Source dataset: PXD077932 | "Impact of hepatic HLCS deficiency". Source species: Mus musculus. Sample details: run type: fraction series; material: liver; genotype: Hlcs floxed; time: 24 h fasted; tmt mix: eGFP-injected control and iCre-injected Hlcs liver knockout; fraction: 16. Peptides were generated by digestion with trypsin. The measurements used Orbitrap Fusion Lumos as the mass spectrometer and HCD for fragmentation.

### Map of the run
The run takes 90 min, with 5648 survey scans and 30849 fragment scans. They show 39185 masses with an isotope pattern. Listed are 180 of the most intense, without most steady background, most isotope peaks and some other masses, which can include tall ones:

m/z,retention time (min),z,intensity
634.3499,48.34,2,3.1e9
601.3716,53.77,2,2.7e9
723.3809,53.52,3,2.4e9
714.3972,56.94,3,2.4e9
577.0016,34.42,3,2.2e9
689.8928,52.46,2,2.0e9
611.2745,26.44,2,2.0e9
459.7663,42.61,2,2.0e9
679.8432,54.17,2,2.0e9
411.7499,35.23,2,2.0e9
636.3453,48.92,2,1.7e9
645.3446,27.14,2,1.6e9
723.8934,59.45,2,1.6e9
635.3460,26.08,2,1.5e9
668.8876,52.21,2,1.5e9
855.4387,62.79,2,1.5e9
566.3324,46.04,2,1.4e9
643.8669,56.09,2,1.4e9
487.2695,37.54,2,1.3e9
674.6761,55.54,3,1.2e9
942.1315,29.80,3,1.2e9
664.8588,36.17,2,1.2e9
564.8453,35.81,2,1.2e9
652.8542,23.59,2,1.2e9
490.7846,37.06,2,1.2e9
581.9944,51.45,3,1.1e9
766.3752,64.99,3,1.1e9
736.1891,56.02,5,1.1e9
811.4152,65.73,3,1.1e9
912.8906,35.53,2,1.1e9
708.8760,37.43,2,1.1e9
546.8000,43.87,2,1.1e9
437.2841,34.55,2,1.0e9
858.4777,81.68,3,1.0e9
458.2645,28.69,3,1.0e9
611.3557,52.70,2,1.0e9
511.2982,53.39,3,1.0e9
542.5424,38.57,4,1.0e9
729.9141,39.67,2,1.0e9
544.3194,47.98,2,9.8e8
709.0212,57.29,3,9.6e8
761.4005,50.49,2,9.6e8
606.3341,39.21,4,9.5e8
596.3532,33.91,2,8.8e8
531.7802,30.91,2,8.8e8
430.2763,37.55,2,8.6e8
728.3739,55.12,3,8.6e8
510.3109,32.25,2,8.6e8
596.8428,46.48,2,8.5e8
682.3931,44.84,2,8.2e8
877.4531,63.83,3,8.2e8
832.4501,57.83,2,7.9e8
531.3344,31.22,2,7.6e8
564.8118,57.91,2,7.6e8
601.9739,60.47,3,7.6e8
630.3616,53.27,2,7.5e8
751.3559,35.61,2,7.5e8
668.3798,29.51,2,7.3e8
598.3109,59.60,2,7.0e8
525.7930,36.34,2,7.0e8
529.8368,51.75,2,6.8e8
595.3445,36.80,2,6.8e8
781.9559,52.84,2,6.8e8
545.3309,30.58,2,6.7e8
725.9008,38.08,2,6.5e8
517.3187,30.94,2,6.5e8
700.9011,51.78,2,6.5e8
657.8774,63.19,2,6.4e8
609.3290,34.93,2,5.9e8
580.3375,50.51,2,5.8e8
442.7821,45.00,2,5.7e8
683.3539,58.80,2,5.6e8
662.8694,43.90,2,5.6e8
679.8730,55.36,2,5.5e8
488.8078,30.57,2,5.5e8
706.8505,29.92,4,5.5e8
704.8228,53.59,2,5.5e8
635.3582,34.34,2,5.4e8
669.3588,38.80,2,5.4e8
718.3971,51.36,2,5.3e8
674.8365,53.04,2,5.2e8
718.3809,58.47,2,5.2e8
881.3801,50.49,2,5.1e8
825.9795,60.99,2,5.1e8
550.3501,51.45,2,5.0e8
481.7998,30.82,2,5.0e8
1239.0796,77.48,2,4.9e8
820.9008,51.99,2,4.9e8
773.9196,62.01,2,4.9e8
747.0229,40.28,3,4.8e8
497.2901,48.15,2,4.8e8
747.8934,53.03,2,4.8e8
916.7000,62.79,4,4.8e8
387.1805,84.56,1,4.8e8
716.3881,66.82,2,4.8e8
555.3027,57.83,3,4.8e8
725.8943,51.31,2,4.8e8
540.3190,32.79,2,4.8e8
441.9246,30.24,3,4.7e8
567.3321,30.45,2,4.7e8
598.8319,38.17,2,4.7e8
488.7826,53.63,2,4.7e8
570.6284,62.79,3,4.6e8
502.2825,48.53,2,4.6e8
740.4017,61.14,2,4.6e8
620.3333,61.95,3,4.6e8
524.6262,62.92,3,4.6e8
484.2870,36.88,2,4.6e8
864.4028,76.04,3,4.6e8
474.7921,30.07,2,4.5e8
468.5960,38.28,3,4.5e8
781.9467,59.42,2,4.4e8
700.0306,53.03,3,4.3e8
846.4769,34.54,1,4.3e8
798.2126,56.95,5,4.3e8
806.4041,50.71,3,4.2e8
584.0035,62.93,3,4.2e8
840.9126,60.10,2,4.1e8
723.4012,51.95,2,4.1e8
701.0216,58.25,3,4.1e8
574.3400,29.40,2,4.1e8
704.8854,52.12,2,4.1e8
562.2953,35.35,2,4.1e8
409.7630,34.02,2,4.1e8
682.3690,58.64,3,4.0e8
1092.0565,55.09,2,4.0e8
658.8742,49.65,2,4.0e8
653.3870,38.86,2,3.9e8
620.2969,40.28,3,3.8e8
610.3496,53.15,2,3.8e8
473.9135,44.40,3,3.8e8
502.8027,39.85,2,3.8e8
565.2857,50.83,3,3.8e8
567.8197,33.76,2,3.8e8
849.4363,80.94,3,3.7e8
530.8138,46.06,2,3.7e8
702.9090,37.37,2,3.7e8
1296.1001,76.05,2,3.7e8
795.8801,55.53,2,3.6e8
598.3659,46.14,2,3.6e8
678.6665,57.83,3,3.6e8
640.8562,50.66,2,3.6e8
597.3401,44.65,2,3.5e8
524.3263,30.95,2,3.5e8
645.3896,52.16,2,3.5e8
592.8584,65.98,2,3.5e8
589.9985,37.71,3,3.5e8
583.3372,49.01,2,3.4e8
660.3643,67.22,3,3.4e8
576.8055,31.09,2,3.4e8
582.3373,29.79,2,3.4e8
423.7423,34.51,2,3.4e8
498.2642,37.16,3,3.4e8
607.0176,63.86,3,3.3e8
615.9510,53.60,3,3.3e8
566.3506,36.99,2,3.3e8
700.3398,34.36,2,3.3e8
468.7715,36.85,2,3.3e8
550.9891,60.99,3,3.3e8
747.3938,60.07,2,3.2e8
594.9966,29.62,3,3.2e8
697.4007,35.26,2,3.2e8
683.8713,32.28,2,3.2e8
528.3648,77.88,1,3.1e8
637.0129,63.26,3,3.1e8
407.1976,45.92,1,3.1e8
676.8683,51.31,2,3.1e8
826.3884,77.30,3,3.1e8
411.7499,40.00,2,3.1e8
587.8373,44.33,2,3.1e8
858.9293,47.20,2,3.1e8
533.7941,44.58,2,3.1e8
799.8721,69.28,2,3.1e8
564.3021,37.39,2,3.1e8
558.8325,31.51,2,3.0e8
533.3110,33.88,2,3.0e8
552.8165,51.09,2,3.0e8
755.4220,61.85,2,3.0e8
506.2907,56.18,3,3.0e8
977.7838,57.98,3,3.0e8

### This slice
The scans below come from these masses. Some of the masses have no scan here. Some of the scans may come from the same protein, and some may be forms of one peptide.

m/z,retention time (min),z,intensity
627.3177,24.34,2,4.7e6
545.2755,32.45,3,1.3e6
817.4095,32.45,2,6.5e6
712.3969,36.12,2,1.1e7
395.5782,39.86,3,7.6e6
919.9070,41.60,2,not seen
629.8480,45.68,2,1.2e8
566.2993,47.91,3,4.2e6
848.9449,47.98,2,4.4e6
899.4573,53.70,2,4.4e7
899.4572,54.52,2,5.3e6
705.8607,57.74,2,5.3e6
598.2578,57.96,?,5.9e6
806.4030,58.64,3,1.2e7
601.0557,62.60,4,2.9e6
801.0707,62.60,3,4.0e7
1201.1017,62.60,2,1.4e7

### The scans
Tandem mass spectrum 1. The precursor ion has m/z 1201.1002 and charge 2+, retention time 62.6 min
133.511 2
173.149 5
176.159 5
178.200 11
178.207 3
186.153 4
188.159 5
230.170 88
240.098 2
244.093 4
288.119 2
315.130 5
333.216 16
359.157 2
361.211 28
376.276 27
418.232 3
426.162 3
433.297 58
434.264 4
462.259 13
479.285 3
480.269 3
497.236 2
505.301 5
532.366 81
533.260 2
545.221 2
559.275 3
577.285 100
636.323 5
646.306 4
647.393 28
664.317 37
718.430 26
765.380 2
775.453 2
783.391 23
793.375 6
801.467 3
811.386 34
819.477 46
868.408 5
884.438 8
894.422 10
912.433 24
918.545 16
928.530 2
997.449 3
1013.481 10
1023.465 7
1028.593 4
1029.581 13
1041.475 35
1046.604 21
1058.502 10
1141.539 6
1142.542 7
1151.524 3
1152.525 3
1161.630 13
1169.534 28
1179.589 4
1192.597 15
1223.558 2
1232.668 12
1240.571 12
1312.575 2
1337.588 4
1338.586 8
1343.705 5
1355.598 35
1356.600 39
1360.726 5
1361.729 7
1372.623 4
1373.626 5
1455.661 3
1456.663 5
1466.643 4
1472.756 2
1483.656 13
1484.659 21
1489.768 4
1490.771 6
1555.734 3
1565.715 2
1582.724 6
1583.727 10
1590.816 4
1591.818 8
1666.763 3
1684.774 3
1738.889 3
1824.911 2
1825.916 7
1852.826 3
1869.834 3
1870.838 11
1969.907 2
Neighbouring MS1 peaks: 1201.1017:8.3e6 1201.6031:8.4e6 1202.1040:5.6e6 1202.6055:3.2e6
Possible identities:
1. [+229.1629]-MTDSFTEQADQVTADVGK[+229.1629] (prob. 99%)
From: Dihydropteridine reductase (Qdpr, Q8BVI4)
Annotation: tag ion 230.17 | int. DQ 244.09 | int. TAD 288.12 | int. QAD 315.13 | a1 333.22 | int. TEQ 359.16 | b1 361.21 | y1 376.28 | y2 433.30 | a2 434.26 | b2 462.26 | y3 532.37 | b3-H2O 559.28 | b3 577.29 | a4 636.32 | b4-H2O 646.31 | y4 647.39 | b4 664.32 | y5 718.43 | a5 783.39 | b5-H2O 793.38 | y6-H2O 801.47 | b5 811.39 | y6 819.48 | a6 884.44 | b6-H2O 894.42 | b6 912.43 | y7 918.55 | a7 1013.48 | b7-H2O 1023.47 | y8-H2O 1028.59 | y8-NH3 1029.58 | b7 1041.48 | y8 1046.60 | a8 1141.54 | a8 isotope 1142.54 | b8-H2O 1151.52 | b8-H2O isotope 1152.53 | y9 1161.63 | b8 1169.53 | p-NH3(2+) 1192.60 | y10 1232.67 | b9 1240.57 | b10-H2O 1337.59 | y11-NH3 1343.71 | b10 1355.60 | b10 isotope 1356.60 | y11 1360.73 | y11 isotope 1361.73 | a11 1455.66 | a11 isotope 1456.66 | b11-NH3 1466.64 | y12-NH3 1472.76 | b11 1483.66 | b11 isotope 1484.66 | y12 1489.77 | y12 isotope 1490.77 | b12 1582.72 | b12 isotope 1583.73 | y13 1590.82 | y15 1824.91 | b15-NH3 1852.83 | b15 1869.83

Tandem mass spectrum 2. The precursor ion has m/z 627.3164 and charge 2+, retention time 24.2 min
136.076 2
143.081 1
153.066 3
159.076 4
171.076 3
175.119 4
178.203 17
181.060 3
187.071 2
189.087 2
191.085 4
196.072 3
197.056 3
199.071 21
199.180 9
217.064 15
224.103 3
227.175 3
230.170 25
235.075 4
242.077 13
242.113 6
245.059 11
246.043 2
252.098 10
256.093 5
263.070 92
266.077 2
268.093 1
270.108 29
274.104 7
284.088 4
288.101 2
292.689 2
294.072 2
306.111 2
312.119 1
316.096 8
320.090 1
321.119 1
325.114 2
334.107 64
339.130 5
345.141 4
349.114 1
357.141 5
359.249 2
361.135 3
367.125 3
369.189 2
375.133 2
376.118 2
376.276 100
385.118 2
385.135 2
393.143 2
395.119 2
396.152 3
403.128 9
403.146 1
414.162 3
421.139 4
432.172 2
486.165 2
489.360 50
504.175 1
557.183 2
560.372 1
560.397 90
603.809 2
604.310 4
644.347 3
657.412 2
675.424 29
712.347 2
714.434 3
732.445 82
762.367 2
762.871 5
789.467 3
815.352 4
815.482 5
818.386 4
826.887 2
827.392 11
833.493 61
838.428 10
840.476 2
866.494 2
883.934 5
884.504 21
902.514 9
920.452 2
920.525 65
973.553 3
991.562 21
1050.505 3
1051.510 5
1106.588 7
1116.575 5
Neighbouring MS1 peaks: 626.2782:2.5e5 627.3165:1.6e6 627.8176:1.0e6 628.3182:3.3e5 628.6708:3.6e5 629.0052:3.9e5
Possible identities:
1. M[+15.9949]DASTGDAIK[+229.1629] (prob. 99%)
From: Fermitin family homolog 2 (Fermt2, Q8CIB5)
Annotation: int. AS 159.08 | int. ST-H2O 171.08 | int. DA 187.07 | int. ST 189.09 | b2-CH4SO 199.07 | tag ion 230.17 | a2 235.08 | b2-H2O 245.06 | int. DAS-H2O 256.09 | b2 263.07 | b3-CH4SO 270.11 | int. DAS 274.10 | a3 306.11 | b3-H2O 316.10 | b3 334.11 | int. TGDA 345.14 | b4-CH4SO 357.14 | y1-NH3 359.25 | int. STGD 361.14 | y1 376.28 | a4 393.14 | b4-H2O 403.13 | b4 421.14 | y2 489.36 | b5-H2O 504.18 | y3 560.40 | y4-H2O 657.41 | y4 675.42 | y5-H2O 714.43 | y5 732.45 | y6-H2O 815.48 | y6 833.49 | y7-H2O 902.51 | y7 920.53 | y8-H2O 973.55 | y8 991.56 | y9 1106.59

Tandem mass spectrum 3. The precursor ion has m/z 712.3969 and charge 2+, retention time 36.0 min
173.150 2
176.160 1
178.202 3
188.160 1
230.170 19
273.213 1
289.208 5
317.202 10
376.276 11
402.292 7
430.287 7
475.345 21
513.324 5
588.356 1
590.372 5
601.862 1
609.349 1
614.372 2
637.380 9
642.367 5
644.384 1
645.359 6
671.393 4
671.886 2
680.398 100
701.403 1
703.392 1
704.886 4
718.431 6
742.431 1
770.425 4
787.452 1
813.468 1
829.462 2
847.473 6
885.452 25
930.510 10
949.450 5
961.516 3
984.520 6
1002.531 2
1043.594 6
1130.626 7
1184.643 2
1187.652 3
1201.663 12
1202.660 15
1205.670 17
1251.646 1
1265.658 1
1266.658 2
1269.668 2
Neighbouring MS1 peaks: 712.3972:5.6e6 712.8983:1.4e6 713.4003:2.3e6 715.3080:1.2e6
Possible identities:
1. [+229.1629]-SLM[+15.9949]EQDVK[+229.1629] (prob. 98%)
From: Fermitin family homolog 2 (Fermt2, Q8CIB5)
Annotation: tag ion 230.17 | a1 289.21 | b1 317.20 | y1 376.28 | a2 402.29 | b2 430.29 | y2 475.35 | b3-CH4SO 513.32 | y3 590.37 | b4-CH4SO 642.37 | p-CH4SO(2+) 680.40 | y4-NH3 701.40 | p-H2O(2+) 703.39 | y4 718.43 | b5-CH4SO 770.43 | y5-H2O 829.46 | y5 847.47 | b6-CH4SO 885.45 | y6-CH4SO 930.51 | b6 949.45 | b7-CH4SO 984.52 | y7-CH4SO 1043.59

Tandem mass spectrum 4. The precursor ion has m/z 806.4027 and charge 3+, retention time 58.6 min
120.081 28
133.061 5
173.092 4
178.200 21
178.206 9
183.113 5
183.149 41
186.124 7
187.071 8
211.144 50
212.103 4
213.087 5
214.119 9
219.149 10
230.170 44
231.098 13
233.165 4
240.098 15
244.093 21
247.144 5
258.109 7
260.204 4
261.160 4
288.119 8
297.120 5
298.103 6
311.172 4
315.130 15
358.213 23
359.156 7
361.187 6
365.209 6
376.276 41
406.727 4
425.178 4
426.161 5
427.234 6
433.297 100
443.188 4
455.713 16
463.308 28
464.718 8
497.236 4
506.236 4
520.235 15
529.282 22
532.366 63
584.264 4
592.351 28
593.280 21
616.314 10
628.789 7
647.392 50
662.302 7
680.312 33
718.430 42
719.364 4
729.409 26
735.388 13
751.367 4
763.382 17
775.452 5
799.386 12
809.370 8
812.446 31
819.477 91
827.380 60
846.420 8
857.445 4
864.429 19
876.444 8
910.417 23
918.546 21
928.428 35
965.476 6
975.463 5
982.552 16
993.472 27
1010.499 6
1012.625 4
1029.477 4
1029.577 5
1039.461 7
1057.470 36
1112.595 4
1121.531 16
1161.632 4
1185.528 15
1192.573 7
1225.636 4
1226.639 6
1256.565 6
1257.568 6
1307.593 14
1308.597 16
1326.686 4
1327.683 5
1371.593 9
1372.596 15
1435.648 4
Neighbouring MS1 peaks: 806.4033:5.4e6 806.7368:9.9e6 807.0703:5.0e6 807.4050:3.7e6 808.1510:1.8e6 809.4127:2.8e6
Against scan 1, this peptide measures about 16.00 Da heavier. The peaks in common include that scan's y1, y2, y3, y4, y5, y6, y7 and y9. Shifted by that mass: that scan's b3 to 593.28, b4 to 680.31, b5 to 827.38, b6 to 928.43, b7 to 1057.47.
Possible identities:
1. [+229.1629]-M[+15.9949]TDSFTEQADQVTADVGK[+229.1629] (prob. 99%)
From: Dihydropteridine reductase (Qdpr, Q8BVI4)
Annotation: immonium F 120.08 | int. TA 173.09 | int. AD 187.07 | int. TE-H2O 213.09 | tag ion 230.17 | int. TE 231.10 | int. EQ-H2O 240.10 | int. DQ 244.09 | int. EQ 258.11 | int. TAD 288.12 | int. QAD 315.13 | int. TEQ 359.16 | y1 376.28 | y2 433.30 | int. QADQ 443.19 | b3-CH4SO 529.28 | y3 532.37 | b3 593.28 | b4-CH4SO 616.31 | y4 647.39 | b4-H2O 662.30 | b4 680.31 | y5 718.43 | b5-CH4SO 763.38 | a5 799.39 | b5-H2O 809.37 | y6 819.48 | b5 827.38 | b6-CH4SO 864.43 | b6-H2O 910.42 | y7 918.55 | b6 928.43 | b7-CH4SO 993.47 | a7 1029.48 | y8-NH3 1029.58 | b7-H2O 1039.46 | b7 1057.47 | b8-CH4SO 1121.53 | y9 1161.63 | b8 1185.53 | b9-CH4SO 1192.57 | b9 1256.57 | b9 isotope 1257.57 | b10-CH4SO 1307.59 | b10-CH4SO isotope 1308.60 | b10 1371.59 | b10 isotope 1372.60 | b11-CH4SO 1435.65

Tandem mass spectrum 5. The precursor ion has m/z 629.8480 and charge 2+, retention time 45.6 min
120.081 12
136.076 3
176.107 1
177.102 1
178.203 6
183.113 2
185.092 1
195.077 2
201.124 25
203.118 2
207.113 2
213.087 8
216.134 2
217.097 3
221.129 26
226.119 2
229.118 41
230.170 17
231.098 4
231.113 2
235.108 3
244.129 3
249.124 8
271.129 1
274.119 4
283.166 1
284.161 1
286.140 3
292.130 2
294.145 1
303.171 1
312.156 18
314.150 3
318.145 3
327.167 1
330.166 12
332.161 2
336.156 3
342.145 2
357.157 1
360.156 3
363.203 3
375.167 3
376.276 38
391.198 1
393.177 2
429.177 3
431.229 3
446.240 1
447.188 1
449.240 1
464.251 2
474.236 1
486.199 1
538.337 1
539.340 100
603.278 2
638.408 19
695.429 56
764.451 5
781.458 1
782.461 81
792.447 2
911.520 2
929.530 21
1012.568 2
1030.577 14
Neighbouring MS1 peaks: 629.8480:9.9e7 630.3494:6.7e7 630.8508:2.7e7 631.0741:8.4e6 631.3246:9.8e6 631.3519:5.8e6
Possible identities: no confident match

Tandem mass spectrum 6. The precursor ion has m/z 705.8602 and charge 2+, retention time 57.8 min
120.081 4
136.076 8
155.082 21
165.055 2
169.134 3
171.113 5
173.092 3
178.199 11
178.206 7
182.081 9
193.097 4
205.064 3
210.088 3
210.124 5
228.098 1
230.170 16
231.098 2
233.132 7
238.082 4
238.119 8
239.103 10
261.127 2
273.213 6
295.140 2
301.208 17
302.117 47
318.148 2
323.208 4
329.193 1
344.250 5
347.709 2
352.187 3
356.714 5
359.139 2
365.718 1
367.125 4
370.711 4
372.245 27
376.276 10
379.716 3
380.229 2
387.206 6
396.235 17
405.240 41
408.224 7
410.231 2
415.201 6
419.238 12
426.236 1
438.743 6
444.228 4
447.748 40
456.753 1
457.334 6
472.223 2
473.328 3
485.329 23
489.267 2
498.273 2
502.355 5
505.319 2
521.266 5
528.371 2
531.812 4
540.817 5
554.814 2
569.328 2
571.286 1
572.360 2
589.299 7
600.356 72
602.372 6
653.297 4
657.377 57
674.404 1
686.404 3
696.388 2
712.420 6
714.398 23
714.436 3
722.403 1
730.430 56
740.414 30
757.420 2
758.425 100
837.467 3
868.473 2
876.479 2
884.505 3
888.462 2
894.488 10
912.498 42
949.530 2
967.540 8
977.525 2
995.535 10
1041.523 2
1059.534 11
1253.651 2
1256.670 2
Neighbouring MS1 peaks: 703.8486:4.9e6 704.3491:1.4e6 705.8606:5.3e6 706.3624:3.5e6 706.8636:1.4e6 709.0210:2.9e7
Possible identities:
1. [+229.1629]-AALDGTPGM[+15.9949]IGY (prob. 99%)
From: Dihydropteridine reductase (Qdpr, Q8BVI4)
Annotation: immonium Y 136.08 | int. PG 155.08 | int. IG 171.11 | y1 182.08 | int. GM[+15.9949] 205.06 | tag ion 230.17 | int. M[+15.9949]I-CO 233.13 | y2 239.10 | int. M[+15.9949]I 261.13 | a1 273.21 | b1 301.21 | int. PGM[+15.9949] 302.12 | int. GM[+15.9949]I 318.15 | a2 344.25 | y3 352.19 | b2 372.25 | int. PGM[+15.9949]I 415.20 | a3 457.33 | int. PGM[+15.9949]IG 472.22 | b3 485.33 | a4 572.36 | y6-CH4SO 589.30 | b4 600.36 | y6 653.30 | b5 657.38 | a6 730.43 | b6-H2O 740.41 | b6 758.43 | b7-H2O 837.47 | a8 884.51 | b8-H2O 894.49 | b8 912.50 | b9-CH4SO 995.54 | b9-H2O 1041.52 | b9 1059.53

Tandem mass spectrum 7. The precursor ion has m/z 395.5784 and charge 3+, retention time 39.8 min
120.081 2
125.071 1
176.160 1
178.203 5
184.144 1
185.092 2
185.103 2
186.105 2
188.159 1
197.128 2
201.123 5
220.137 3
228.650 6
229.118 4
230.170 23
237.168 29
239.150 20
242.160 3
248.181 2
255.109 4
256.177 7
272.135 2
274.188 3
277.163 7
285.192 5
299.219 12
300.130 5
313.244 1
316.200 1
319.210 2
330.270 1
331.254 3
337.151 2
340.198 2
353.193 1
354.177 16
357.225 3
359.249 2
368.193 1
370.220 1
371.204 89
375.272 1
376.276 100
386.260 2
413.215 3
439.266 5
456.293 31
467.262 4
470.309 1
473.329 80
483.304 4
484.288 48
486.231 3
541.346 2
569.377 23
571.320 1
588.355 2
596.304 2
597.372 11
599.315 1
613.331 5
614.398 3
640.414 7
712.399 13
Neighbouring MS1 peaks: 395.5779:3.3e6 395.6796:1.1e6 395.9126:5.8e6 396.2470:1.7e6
Possible identities:
1. VRDLLDPK[+229.1629] (prob. 99%)
From: Kinesin family member 13B (Kif13b, A0A286YCV9)
Annotation: b2-NH3(2+) 120.08 | b3(2+) 186.11 | int. DL-CO 201.12 | int. DL 229.12 | tag ion 230.17 | y2(2+) 237.17 | b2-NH3 239.15 | b2 256.18 | int. RD 272.14 | b3-H2O 353.19 | b3-NH3 354.18 | y1-NH3 359.25 | b3 371.20 | y1 376.28 | a4 456.29 | b4-NH3 467.26 | y2 473.33 | b4 484.29 | a5 569.38 | y3 588.36 | b5 597.37 | b6 712.40

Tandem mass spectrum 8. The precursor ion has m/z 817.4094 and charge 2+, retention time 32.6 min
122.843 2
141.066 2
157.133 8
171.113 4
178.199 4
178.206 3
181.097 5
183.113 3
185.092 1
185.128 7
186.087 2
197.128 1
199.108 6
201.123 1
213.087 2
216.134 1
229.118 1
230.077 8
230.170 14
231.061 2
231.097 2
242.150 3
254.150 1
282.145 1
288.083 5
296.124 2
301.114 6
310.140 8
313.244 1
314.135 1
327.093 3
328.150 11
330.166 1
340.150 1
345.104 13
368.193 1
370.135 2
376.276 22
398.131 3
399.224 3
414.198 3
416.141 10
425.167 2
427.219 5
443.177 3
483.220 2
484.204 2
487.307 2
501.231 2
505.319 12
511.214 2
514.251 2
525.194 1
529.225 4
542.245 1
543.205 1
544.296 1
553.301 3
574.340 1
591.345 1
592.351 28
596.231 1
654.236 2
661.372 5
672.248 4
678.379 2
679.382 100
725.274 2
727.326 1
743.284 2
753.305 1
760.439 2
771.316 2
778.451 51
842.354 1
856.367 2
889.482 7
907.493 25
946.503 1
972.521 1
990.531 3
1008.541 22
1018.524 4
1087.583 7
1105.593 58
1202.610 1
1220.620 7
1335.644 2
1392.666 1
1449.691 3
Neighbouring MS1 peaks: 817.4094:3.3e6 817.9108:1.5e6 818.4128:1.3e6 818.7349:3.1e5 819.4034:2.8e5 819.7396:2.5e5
Possible identities:
1. IAGGDDPTEVSSEK[+229.1629] (prob. 99%)
From: Kinesin family member 13B (Kif13b, A0A286YCV9)
Annotation: a2 157.13 | int. PT-CO 171.11 | int. PT-H2O 181.10 | int. DP-CO 185.09 | b2 185.13 | int. AGG 186.09 | int. PT 199.11 | int. EV-CO 201.12 | int. DP 213.09 | int. EV 229.12 | int. GGD 230.08 | tag ion 230.17 | int. DD 231.06 | int. TE 231.10 | b3 242.15 | int. GDD 288.08 | int. DPT-H2O 296.12 | int. AGGD 301.11 | int. PTE-H2O 310.14 | int. DPT 314.14 | int. PTE 328.15 | int. TEV 330.17 | int. GGDD 345.10 | y1 376.28 | b5 414.20 | int. PTEV 427.22 | int. DPTE 443.18 | y2-H2O 487.31 | a6 501.23 | y2 505.32 | b6-H2O 511.21 | int. PTEVS 514.25 | b6 529.23 | y8-H2O(2+) 544.30 | y8(2+) 553.30 | y3-H2O 574.34 | y3 592.35 | y4-H2O 661.37 | y4 679.38 | b8 727.33 | y5-H2O 760.44 | y5 778.45 | b9 856.37 | y6-H2O 889.48 | y6 907.49 | y7-H2O 990.53 | y7 1008.54 | y8-H2O 1087.58 | y8 1105.59 | y9-H2O 1202.61 | y9 1220.62 | y10 1335.64 | y11 1392.67 | y12 1449.69

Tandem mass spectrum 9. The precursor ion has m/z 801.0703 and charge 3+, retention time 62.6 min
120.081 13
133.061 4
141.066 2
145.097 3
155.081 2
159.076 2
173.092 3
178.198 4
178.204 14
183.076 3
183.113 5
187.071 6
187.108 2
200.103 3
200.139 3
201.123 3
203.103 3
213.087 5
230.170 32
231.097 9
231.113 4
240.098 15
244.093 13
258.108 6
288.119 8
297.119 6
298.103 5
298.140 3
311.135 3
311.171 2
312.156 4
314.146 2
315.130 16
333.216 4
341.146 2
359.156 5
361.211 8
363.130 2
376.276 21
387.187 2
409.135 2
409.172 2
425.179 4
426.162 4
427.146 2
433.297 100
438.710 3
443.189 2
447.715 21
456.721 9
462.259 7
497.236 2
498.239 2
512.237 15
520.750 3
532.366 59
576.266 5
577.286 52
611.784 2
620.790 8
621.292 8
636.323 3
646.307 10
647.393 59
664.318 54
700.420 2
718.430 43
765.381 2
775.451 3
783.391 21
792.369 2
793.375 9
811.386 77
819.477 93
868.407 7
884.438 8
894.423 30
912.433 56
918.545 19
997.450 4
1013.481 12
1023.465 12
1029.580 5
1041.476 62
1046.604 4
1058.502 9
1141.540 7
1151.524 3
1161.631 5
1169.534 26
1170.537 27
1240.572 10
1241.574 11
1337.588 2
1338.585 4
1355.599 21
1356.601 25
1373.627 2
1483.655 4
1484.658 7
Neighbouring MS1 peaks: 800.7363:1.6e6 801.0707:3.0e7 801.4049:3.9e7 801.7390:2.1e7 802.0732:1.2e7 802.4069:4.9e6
The same neutral mass as scan 1, in a different charge state and at about the same time. The peaks in common include scan 1's y2, y3, y4, y5, y6, y7, y8 and y9.
Possible identities:
1. [+229.1629]-MTDSFTEQADQVTADVGK[+229.1629] (prob. 99%)
From: Dihydropteridine reductase (Qdpr, Q8BVI4)
Annotation: immonium F 120.08 | int. TA-CO 145.10 | int. TA-H2O 155.08 | int. AD-CO 159.08 | int. TA 173.09 | int. VT-H2O 183.11 | int. AD 187.07 | int. QA 200.10 | int. VT 201.12 | int. TE-CO 203.10 | int. TE-H2O 213.09 | tag ion 230.17 | int. TE 231.10 | int. EQ-H2O 240.10 | int. DQ 244.09 | int. EQ 258.11 | int. TAD 288.12 | int. QAD 315.13 | a1 333.22 | int. TEQ-H2O 341.15 | int. TEQ 359.16 | b1 361.21 | y1 376.28 | int. VTAD 387.19 | y2 433.30 | int. QADQ 443.19 | b2 462.26 | y3 532.37 | b3 577.29 | a4 636.32 | b4-H2O 646.31 | y4 647.39 | b4 664.32 | y5-H2O 700.42 | y5 718.43 | a5 783.39 | b5-H2O 793.38 | b5 811.39 | y6 819.48 | a6 884.44 | b6-H2O 894.42 | b6 912.43 | y7 918.55 | a7 1013.48 | b7-H2O 1023.47 | y8-NH3 1029.58 | b7 1041.48 | y8 1046.60 | a8 1141.54 | b8-H2O 1151.52 | y9 1161.63 | b8 1169.53 | b8 isotope 1170.54 | b9 1240.57 | b9 isotope 1241.57 | b10-H2O 1337.59 | b10 1355.60 | b10 isotope 1356.60 | b11 1483.66

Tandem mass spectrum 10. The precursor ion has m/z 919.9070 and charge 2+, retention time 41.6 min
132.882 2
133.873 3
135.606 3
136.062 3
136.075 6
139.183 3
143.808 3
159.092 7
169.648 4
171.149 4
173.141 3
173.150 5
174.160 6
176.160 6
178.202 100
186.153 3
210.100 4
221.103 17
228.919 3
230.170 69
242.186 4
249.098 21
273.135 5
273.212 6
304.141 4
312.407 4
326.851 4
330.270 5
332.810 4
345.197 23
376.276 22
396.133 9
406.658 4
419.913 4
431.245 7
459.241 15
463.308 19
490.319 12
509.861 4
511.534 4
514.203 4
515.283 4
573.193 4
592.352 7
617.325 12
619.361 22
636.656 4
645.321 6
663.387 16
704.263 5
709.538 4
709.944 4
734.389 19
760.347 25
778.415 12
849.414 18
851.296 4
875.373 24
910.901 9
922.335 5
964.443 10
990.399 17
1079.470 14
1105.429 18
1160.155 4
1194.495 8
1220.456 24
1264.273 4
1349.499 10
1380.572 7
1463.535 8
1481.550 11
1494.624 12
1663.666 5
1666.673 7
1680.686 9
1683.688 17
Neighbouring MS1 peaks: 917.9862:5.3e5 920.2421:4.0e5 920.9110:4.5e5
Possible identities:
1. [+229.1629]-DNWDDDDDENK[+229.1629] (prob. 99%)
From: Eukaryotic translation initiation factor 3 subunit J-A (Eif3j1, Q3UGC7) (or a close relative)
Annotation: immonium W 159.09 | tag ion 230.17 | b1 345.20 | y1 376.28 | a2 431.25 | b2 459.24 | y2 490.32 | a3 617.33 | y3 619.36 | b3 645.32 | y4 734.39 | b4 760.35 | y5 849.41 | b5 875.37 | p-H2O(2+) 910.90 | y6 964.44 | b6 990.40 | y7 1079.47 | b7 1105.43 | y8 1194.50 | b8 1220.46 | b9 1349.50 | y9 1380.57 | b10 1463.54 | y10 1494.62

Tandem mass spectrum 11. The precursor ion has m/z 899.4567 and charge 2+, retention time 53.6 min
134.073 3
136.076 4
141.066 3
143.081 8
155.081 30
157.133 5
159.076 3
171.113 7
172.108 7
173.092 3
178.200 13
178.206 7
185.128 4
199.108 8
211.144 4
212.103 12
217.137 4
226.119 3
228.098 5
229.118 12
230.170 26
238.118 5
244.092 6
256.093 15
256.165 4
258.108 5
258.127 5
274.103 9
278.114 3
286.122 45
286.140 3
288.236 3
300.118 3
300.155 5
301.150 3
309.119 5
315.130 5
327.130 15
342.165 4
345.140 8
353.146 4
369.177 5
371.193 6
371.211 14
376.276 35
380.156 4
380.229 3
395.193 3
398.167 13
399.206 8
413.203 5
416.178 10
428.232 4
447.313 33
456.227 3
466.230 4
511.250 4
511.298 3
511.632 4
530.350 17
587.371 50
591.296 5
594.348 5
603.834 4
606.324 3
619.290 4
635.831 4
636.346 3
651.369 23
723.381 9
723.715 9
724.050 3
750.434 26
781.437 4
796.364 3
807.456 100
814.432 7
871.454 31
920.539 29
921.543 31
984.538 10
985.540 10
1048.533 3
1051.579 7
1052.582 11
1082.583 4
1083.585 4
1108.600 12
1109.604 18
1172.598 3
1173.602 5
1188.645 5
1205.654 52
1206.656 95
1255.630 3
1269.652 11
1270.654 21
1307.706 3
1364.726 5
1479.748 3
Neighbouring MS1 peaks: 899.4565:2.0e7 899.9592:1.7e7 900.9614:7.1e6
Possible identities:
1. AALDGTPGMIGYGM[+15.9949]AK[+229.1629] (prob. 99%)
From: Dihydropteridine reductase (Qdpr, Q8BVI4)
Annotation: immonium Y 136.08 | b2 143.08 | tag ion 230.17 | b3 256.17 | b4 371.19 | y1 376.28 | y2 447.31 | b6-H2O 511.25 | y3-CH4SO 530.35 | y4-CH4SO 587.37 | y3 594.35 | y4 651.37 | y5-CH4SO 750.43 | b9-H2O 796.36 | y6-CH4SO 807.46 | y5 814.43 | y6 871.45 | y7-CH4SO 920.54 | y7-CH4SO isotope 921.54 | y7 984.54 | y7 isotope 985.54 | y8-CH4SO 1051.58 | y9-CH4SO 1108.60 | y9 1172.60 | y10-CH4SO 1205.65 | y10 1269.65

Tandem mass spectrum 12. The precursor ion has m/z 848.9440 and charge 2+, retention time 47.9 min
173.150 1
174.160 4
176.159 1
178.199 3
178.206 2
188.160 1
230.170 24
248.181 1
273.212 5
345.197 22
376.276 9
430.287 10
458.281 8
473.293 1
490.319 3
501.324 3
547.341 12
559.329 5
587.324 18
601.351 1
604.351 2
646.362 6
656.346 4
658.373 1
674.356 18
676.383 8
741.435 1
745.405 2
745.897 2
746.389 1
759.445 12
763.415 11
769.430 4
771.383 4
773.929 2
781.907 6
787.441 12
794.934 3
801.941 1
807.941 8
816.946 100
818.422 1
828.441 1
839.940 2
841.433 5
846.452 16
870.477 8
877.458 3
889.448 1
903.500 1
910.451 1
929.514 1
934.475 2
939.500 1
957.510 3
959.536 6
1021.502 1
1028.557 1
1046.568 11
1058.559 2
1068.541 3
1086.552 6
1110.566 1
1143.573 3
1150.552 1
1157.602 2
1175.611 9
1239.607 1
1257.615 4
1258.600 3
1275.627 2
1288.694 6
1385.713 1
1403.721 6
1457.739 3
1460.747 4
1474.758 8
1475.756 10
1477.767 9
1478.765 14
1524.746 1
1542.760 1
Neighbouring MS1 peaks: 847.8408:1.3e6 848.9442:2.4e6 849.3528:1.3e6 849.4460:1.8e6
Possible identities:
1. [+229.1629]-DIESLM[+15.9949]SEGNK[+229.1629] (prob. 99%)
From: Kinesin family member 13B (Kif13b, A0A286YCV9)
Annotation: tag ion 230.17 | b1 345.20 | y1 376.28 | a2 430.29 | b2 458.28 | y2-NH3 473.29 | y2 490.32 | y3 547.34 | a3 559.33 | b3 587.32 | a4 646.36 | b4-H2O 656.35 | y4-H2O 658.37 | b4 674.36 | y4 676.38 | y5-H2O 745.41 | y5-NH3 746.39 | a5 759.45 | y5 763.42 | b5-H2O 769.43 | b5 787.44 | p-CH4SO(2+) 816.95 | p-H2O(2+) 839.94 | y6-CH4SO 846.45 | b6-CH4SO 870.48 | y6 910.45 | b6 934.48 | b7-CH4SO 957.51 | y7-CH4SO 959.54 | b7 1021.50 | y8-CH4SO 1046.57 | b8-CH4SO 1086.55 | y8 1110.57 | b9-CH4SO 1143.57 | b8 1150.55 | y9-CH4SO 1175.61 | y9 1239.61 | b10-CH4SO 1257.62 | y10-CH4SO 1288.69

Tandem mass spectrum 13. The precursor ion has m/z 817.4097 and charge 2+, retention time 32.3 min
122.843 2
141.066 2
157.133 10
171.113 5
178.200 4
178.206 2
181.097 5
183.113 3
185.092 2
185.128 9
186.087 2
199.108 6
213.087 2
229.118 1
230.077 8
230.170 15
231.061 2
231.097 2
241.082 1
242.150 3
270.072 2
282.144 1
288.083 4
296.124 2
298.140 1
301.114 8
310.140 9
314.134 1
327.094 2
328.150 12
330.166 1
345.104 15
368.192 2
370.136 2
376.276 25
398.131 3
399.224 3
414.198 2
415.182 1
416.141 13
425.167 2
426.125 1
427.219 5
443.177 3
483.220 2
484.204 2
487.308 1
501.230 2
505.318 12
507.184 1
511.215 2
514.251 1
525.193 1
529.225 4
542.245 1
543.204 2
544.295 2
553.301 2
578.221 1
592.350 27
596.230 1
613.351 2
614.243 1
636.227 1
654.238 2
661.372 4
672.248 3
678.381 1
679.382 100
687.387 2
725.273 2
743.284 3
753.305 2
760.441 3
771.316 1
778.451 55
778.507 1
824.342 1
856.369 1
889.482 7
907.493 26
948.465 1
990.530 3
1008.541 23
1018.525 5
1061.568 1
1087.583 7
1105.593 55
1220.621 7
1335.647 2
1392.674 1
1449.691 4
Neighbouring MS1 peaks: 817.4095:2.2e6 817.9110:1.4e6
Same precursor as scan 8 and at about the same time. Recurring here: scan 8's y6, y7, y8, y8(2+), y9, y10, y11 and y12.
Possible identities:
1. IAGGDDPTEVSSEK[+229.1629] (prob. 99%)
From: Kinesin family member 13B (Kif13b, A0A286YCV9)
Annotation: a2 157.13 | int. PT-CO 171.11 | int. PT-H2O 181.10 | int. DP-CO 185.09 | b2 185.13 | int. AGG 186.09 | int. PT 199.11 | int. DP 213.09 | int. EV 229.12 | int. GGD 230.08 | tag ion 230.17 | int. DD 231.06 | int. TE 231.10 | b3 242.15 | int. GDD 288.08 | int. DPT-H2O 296.12 | int. AGGD 301.11 | int. PTE-H2O 310.14 | int. DPT 314.13 | int. PTE 328.15 | int. TEV 330.17 | int. GGDD 345.10 | y1 376.28 | b5 414.20 | int. PTEV 427.22 | int. DPTE 443.18 | y2-H2O 487.31 | a6 501.23 | y2 505.32 | b6-H2O 511.22 | int. PTEVS 514.25 | b6 529.23 | y8-H2O(2+) 544.30 | y8(2+) 553.30 | y3 592.35 | y4-H2O 661.37 | y4 679.38 | y5-H2O 760.44 | y5 778.45 | b9 856.37 | y6-H2O 889.48 | y6 907.49 | y7-H2O 990.53 | y7 1008.54 | y8-H2O 1087.58 | y8 1105.59 | y9 1220.62 | y10 1335.65 | y11 1392.67 | y12 1449.69

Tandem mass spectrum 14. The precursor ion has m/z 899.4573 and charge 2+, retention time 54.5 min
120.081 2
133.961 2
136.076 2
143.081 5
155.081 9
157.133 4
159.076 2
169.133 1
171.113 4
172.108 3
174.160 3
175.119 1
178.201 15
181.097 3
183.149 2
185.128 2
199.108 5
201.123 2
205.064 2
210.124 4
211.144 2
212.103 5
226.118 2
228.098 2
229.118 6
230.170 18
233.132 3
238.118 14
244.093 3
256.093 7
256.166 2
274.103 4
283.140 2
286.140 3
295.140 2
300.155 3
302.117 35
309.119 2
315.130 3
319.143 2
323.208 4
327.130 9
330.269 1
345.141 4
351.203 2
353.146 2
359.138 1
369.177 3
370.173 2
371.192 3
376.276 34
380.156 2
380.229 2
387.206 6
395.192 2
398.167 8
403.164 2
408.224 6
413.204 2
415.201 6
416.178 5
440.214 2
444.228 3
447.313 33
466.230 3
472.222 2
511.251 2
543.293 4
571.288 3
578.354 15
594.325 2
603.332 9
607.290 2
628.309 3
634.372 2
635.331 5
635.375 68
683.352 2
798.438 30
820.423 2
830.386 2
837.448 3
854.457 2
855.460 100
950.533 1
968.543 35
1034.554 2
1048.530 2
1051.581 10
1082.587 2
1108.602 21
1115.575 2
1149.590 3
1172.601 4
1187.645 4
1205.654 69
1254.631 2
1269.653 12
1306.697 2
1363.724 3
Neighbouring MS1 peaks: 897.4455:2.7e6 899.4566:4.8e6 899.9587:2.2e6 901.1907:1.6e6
The same precursor as scan 11. A modification may sit on another residue here, which would move the fragments between the two sites. The peaks in common include scan 11's b2, b3, b4, y1, y2, y9 and y10.
Possible identities:
1. AALDGTPGM[+15.9949]IGYGMAK[+229.1629] (prob. 99%)
From: Dihydropteridine reductase (Qdpr, Q8BVI4)
Annotation: immonium Y 136.08 | b2 143.08 | int. PG 155.08 | int. AL-CO 157.13 | int. GT 159.08 | int. IG 171.11 | int. TP-H2O 181.10 | int. AL 185.13 | int. TP 199.11 | int. LD-CO 201.12 | int. GM[+15.9949] 205.06 | int. LD 229.12 | tag ion 230.17 | int. DGT-H2O 256.09 | b3 256.17 | int. DGT 274.10 | int. LDG 286.14 | int. ALD 300.16 | int. PGM[+15.9949] 302.12 | b4 371.19 | y1 376.28 | int. TPGM[+15.9949] 403.16 | int. PGM[+15.9949]I 415.20 | y2 447.31 | int. PGM[+15.9949]IG 472.22 | b6-H2O 511.25 | y3 578.35 | y10-CH4SO(2+) 603.33 | y10(2+) 635.33 | y4 635.38 | y5 798.44 | y6 855.46 | y7 968.54 | y8-CH4SO 1051.58 | y9-CH4SO 1108.60 | y8 1115.58 | y9 1172.60 | y10-CH4SO 1205.65 | y10 1269.65 | y11-CH4SO 1306.70 | y12-CH4SO 1363.72

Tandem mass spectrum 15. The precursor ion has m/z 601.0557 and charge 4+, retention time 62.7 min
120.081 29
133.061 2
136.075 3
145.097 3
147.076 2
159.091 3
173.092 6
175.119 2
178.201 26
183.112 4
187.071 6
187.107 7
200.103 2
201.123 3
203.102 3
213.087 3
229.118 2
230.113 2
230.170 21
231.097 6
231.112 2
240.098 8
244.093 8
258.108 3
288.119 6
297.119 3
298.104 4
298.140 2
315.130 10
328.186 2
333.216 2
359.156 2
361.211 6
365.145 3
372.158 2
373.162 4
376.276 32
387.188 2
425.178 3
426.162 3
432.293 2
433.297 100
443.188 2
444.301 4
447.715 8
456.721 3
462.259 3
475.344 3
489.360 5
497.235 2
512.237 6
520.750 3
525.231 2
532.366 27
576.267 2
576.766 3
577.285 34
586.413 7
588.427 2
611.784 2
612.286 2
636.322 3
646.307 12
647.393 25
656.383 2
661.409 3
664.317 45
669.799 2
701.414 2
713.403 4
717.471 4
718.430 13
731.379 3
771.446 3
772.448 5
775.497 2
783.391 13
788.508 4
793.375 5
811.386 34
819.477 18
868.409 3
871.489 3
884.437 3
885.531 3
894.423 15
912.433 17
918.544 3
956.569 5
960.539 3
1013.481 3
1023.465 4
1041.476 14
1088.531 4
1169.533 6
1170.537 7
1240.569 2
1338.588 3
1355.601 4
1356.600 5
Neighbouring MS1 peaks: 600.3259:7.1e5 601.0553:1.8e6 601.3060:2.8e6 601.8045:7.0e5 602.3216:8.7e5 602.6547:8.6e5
The same neutral mass as scan 9, in a different charge state and at about the same time. Shared peaks include that scan's b10, y1, y2, y3, y4, y5, y6 and y7.
Possible identities:
1. [+229.1629]-MTDSFTEQADQVTADVGK[+229.1629] (prob. 99%)
From: Dihydropteridine reductase (Qdpr, Q8BVI4)
Annotation: immonium F 120.08 | int. TA-CO 145.10 | int. TA 173.09 | int. VT-H2O 183.11 | int. AD 187.07 | int. QA 200.10 | int. VT 201.12 | int. TE-CO 203.10 | int. TE-H2O 213.09 | int. EQ-CO 230.11 | tag ion 230.17 | int. TE 231.10 | int. EQ-H2O 240.10 | int. DQ 244.09 | int. EQ 258.11 | int. TAD 288.12 | int. QAD 315.13 | a1 333.22 | int. TEQ 359.16 | b1 361.21 | y1 376.28 | int. VTAD 387.19 | y2 433.30 | int. QADQ 443.19 | b2 462.26 | y3 532.37 | b3 577.29 | a4 636.32 | b4-H2O 646.31 | y4 647.39 | b4 664.32 | y5 718.43 | a5 783.39 | b5-H2O 793.38 | b5 811.39 | y6 819.48 | a6 884.44 | b6-H2O 894.42 | b6 912.43 | y7 918.54 | a7 1013.48 | b7-H2O 1023.47 | b7 1041.48 | b8 1169.53 | b8 isotope 1170.54 | b9 1240.57 | b10 1355.60 | b10 isotope 1356.60

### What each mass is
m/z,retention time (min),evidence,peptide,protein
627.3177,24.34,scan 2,M[+15.9949]DASTGDAIK[+229.1629],Fermt2
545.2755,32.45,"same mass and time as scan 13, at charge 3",IAGGDDPTEVSSEK[+229.1629],Kif13b
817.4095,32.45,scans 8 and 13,IAGGDDPTEVSSEK[+229.1629],Kif13b
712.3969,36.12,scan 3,[+229.1629]-SLM[+15.9949]EQDVK[+229.1629],Fermt2
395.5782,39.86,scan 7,VRDLLDPK[+229.1629],Kif13b
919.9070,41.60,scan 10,[+229.1629]-DNWDDDDDENK[+229.1629],Eif3j1 (or a close relative)
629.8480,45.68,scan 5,not assigned,-
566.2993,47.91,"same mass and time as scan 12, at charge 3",[+229.1629]-DIESLM[+15.9949]SEGNK[+229.1629],Kif13b
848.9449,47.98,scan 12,[+229.1629]-DIESLM[+15.9949]SEGNK[+229.1629],Kif13b
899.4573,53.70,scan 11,AALDGTPGMIGYGM[+15.9949]AK[+229.1629],Qdpr
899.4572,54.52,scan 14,AALDGTPGM[+15.9949]IGYGMAK[+229.1629],Qdpr
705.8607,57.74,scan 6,[+229.1629]-AALDGTPGM[+15.9949]IGY,Qdpr
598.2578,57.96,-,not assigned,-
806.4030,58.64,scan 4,[+229.1629]-M[+15.9949]TDSFTEQADQVTADVGK[+229.1629],Qdpr
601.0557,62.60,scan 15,[+229.1629]-MTDSFTEQADQVTADVGK[+229.1629],Qdpr
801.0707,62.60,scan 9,[+229.1629]-MTDSFTEQADQVTADVGK[+229.1629],Qdpr
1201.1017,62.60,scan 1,[+229.1629]-MTDSFTEQADQVTADVGK[+229.1629],Qdpr

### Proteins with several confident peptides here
- Scans 1, 4, 6, 9, 11, 14 and 15: 3 peptides of Dihydropteridine reductase (Qdpr, Q8BVI4). These scans cover residues 53-70 and 136-151 of its 241 residues.
- Scans 2 and 3: 2 peptides of Fermitin family homolog 2 (Fermt2, Q8CIB5). These scans cover residues 258-265 and 596-605 of its 680 residues.
- Scans 7, 8, 12 and 13: 3 peptides of Kinesin family member 13B (Kif13b, A0A286YCV9). These scans cover residues 158-165, 196-206 and 848-861 of its 1847 residues.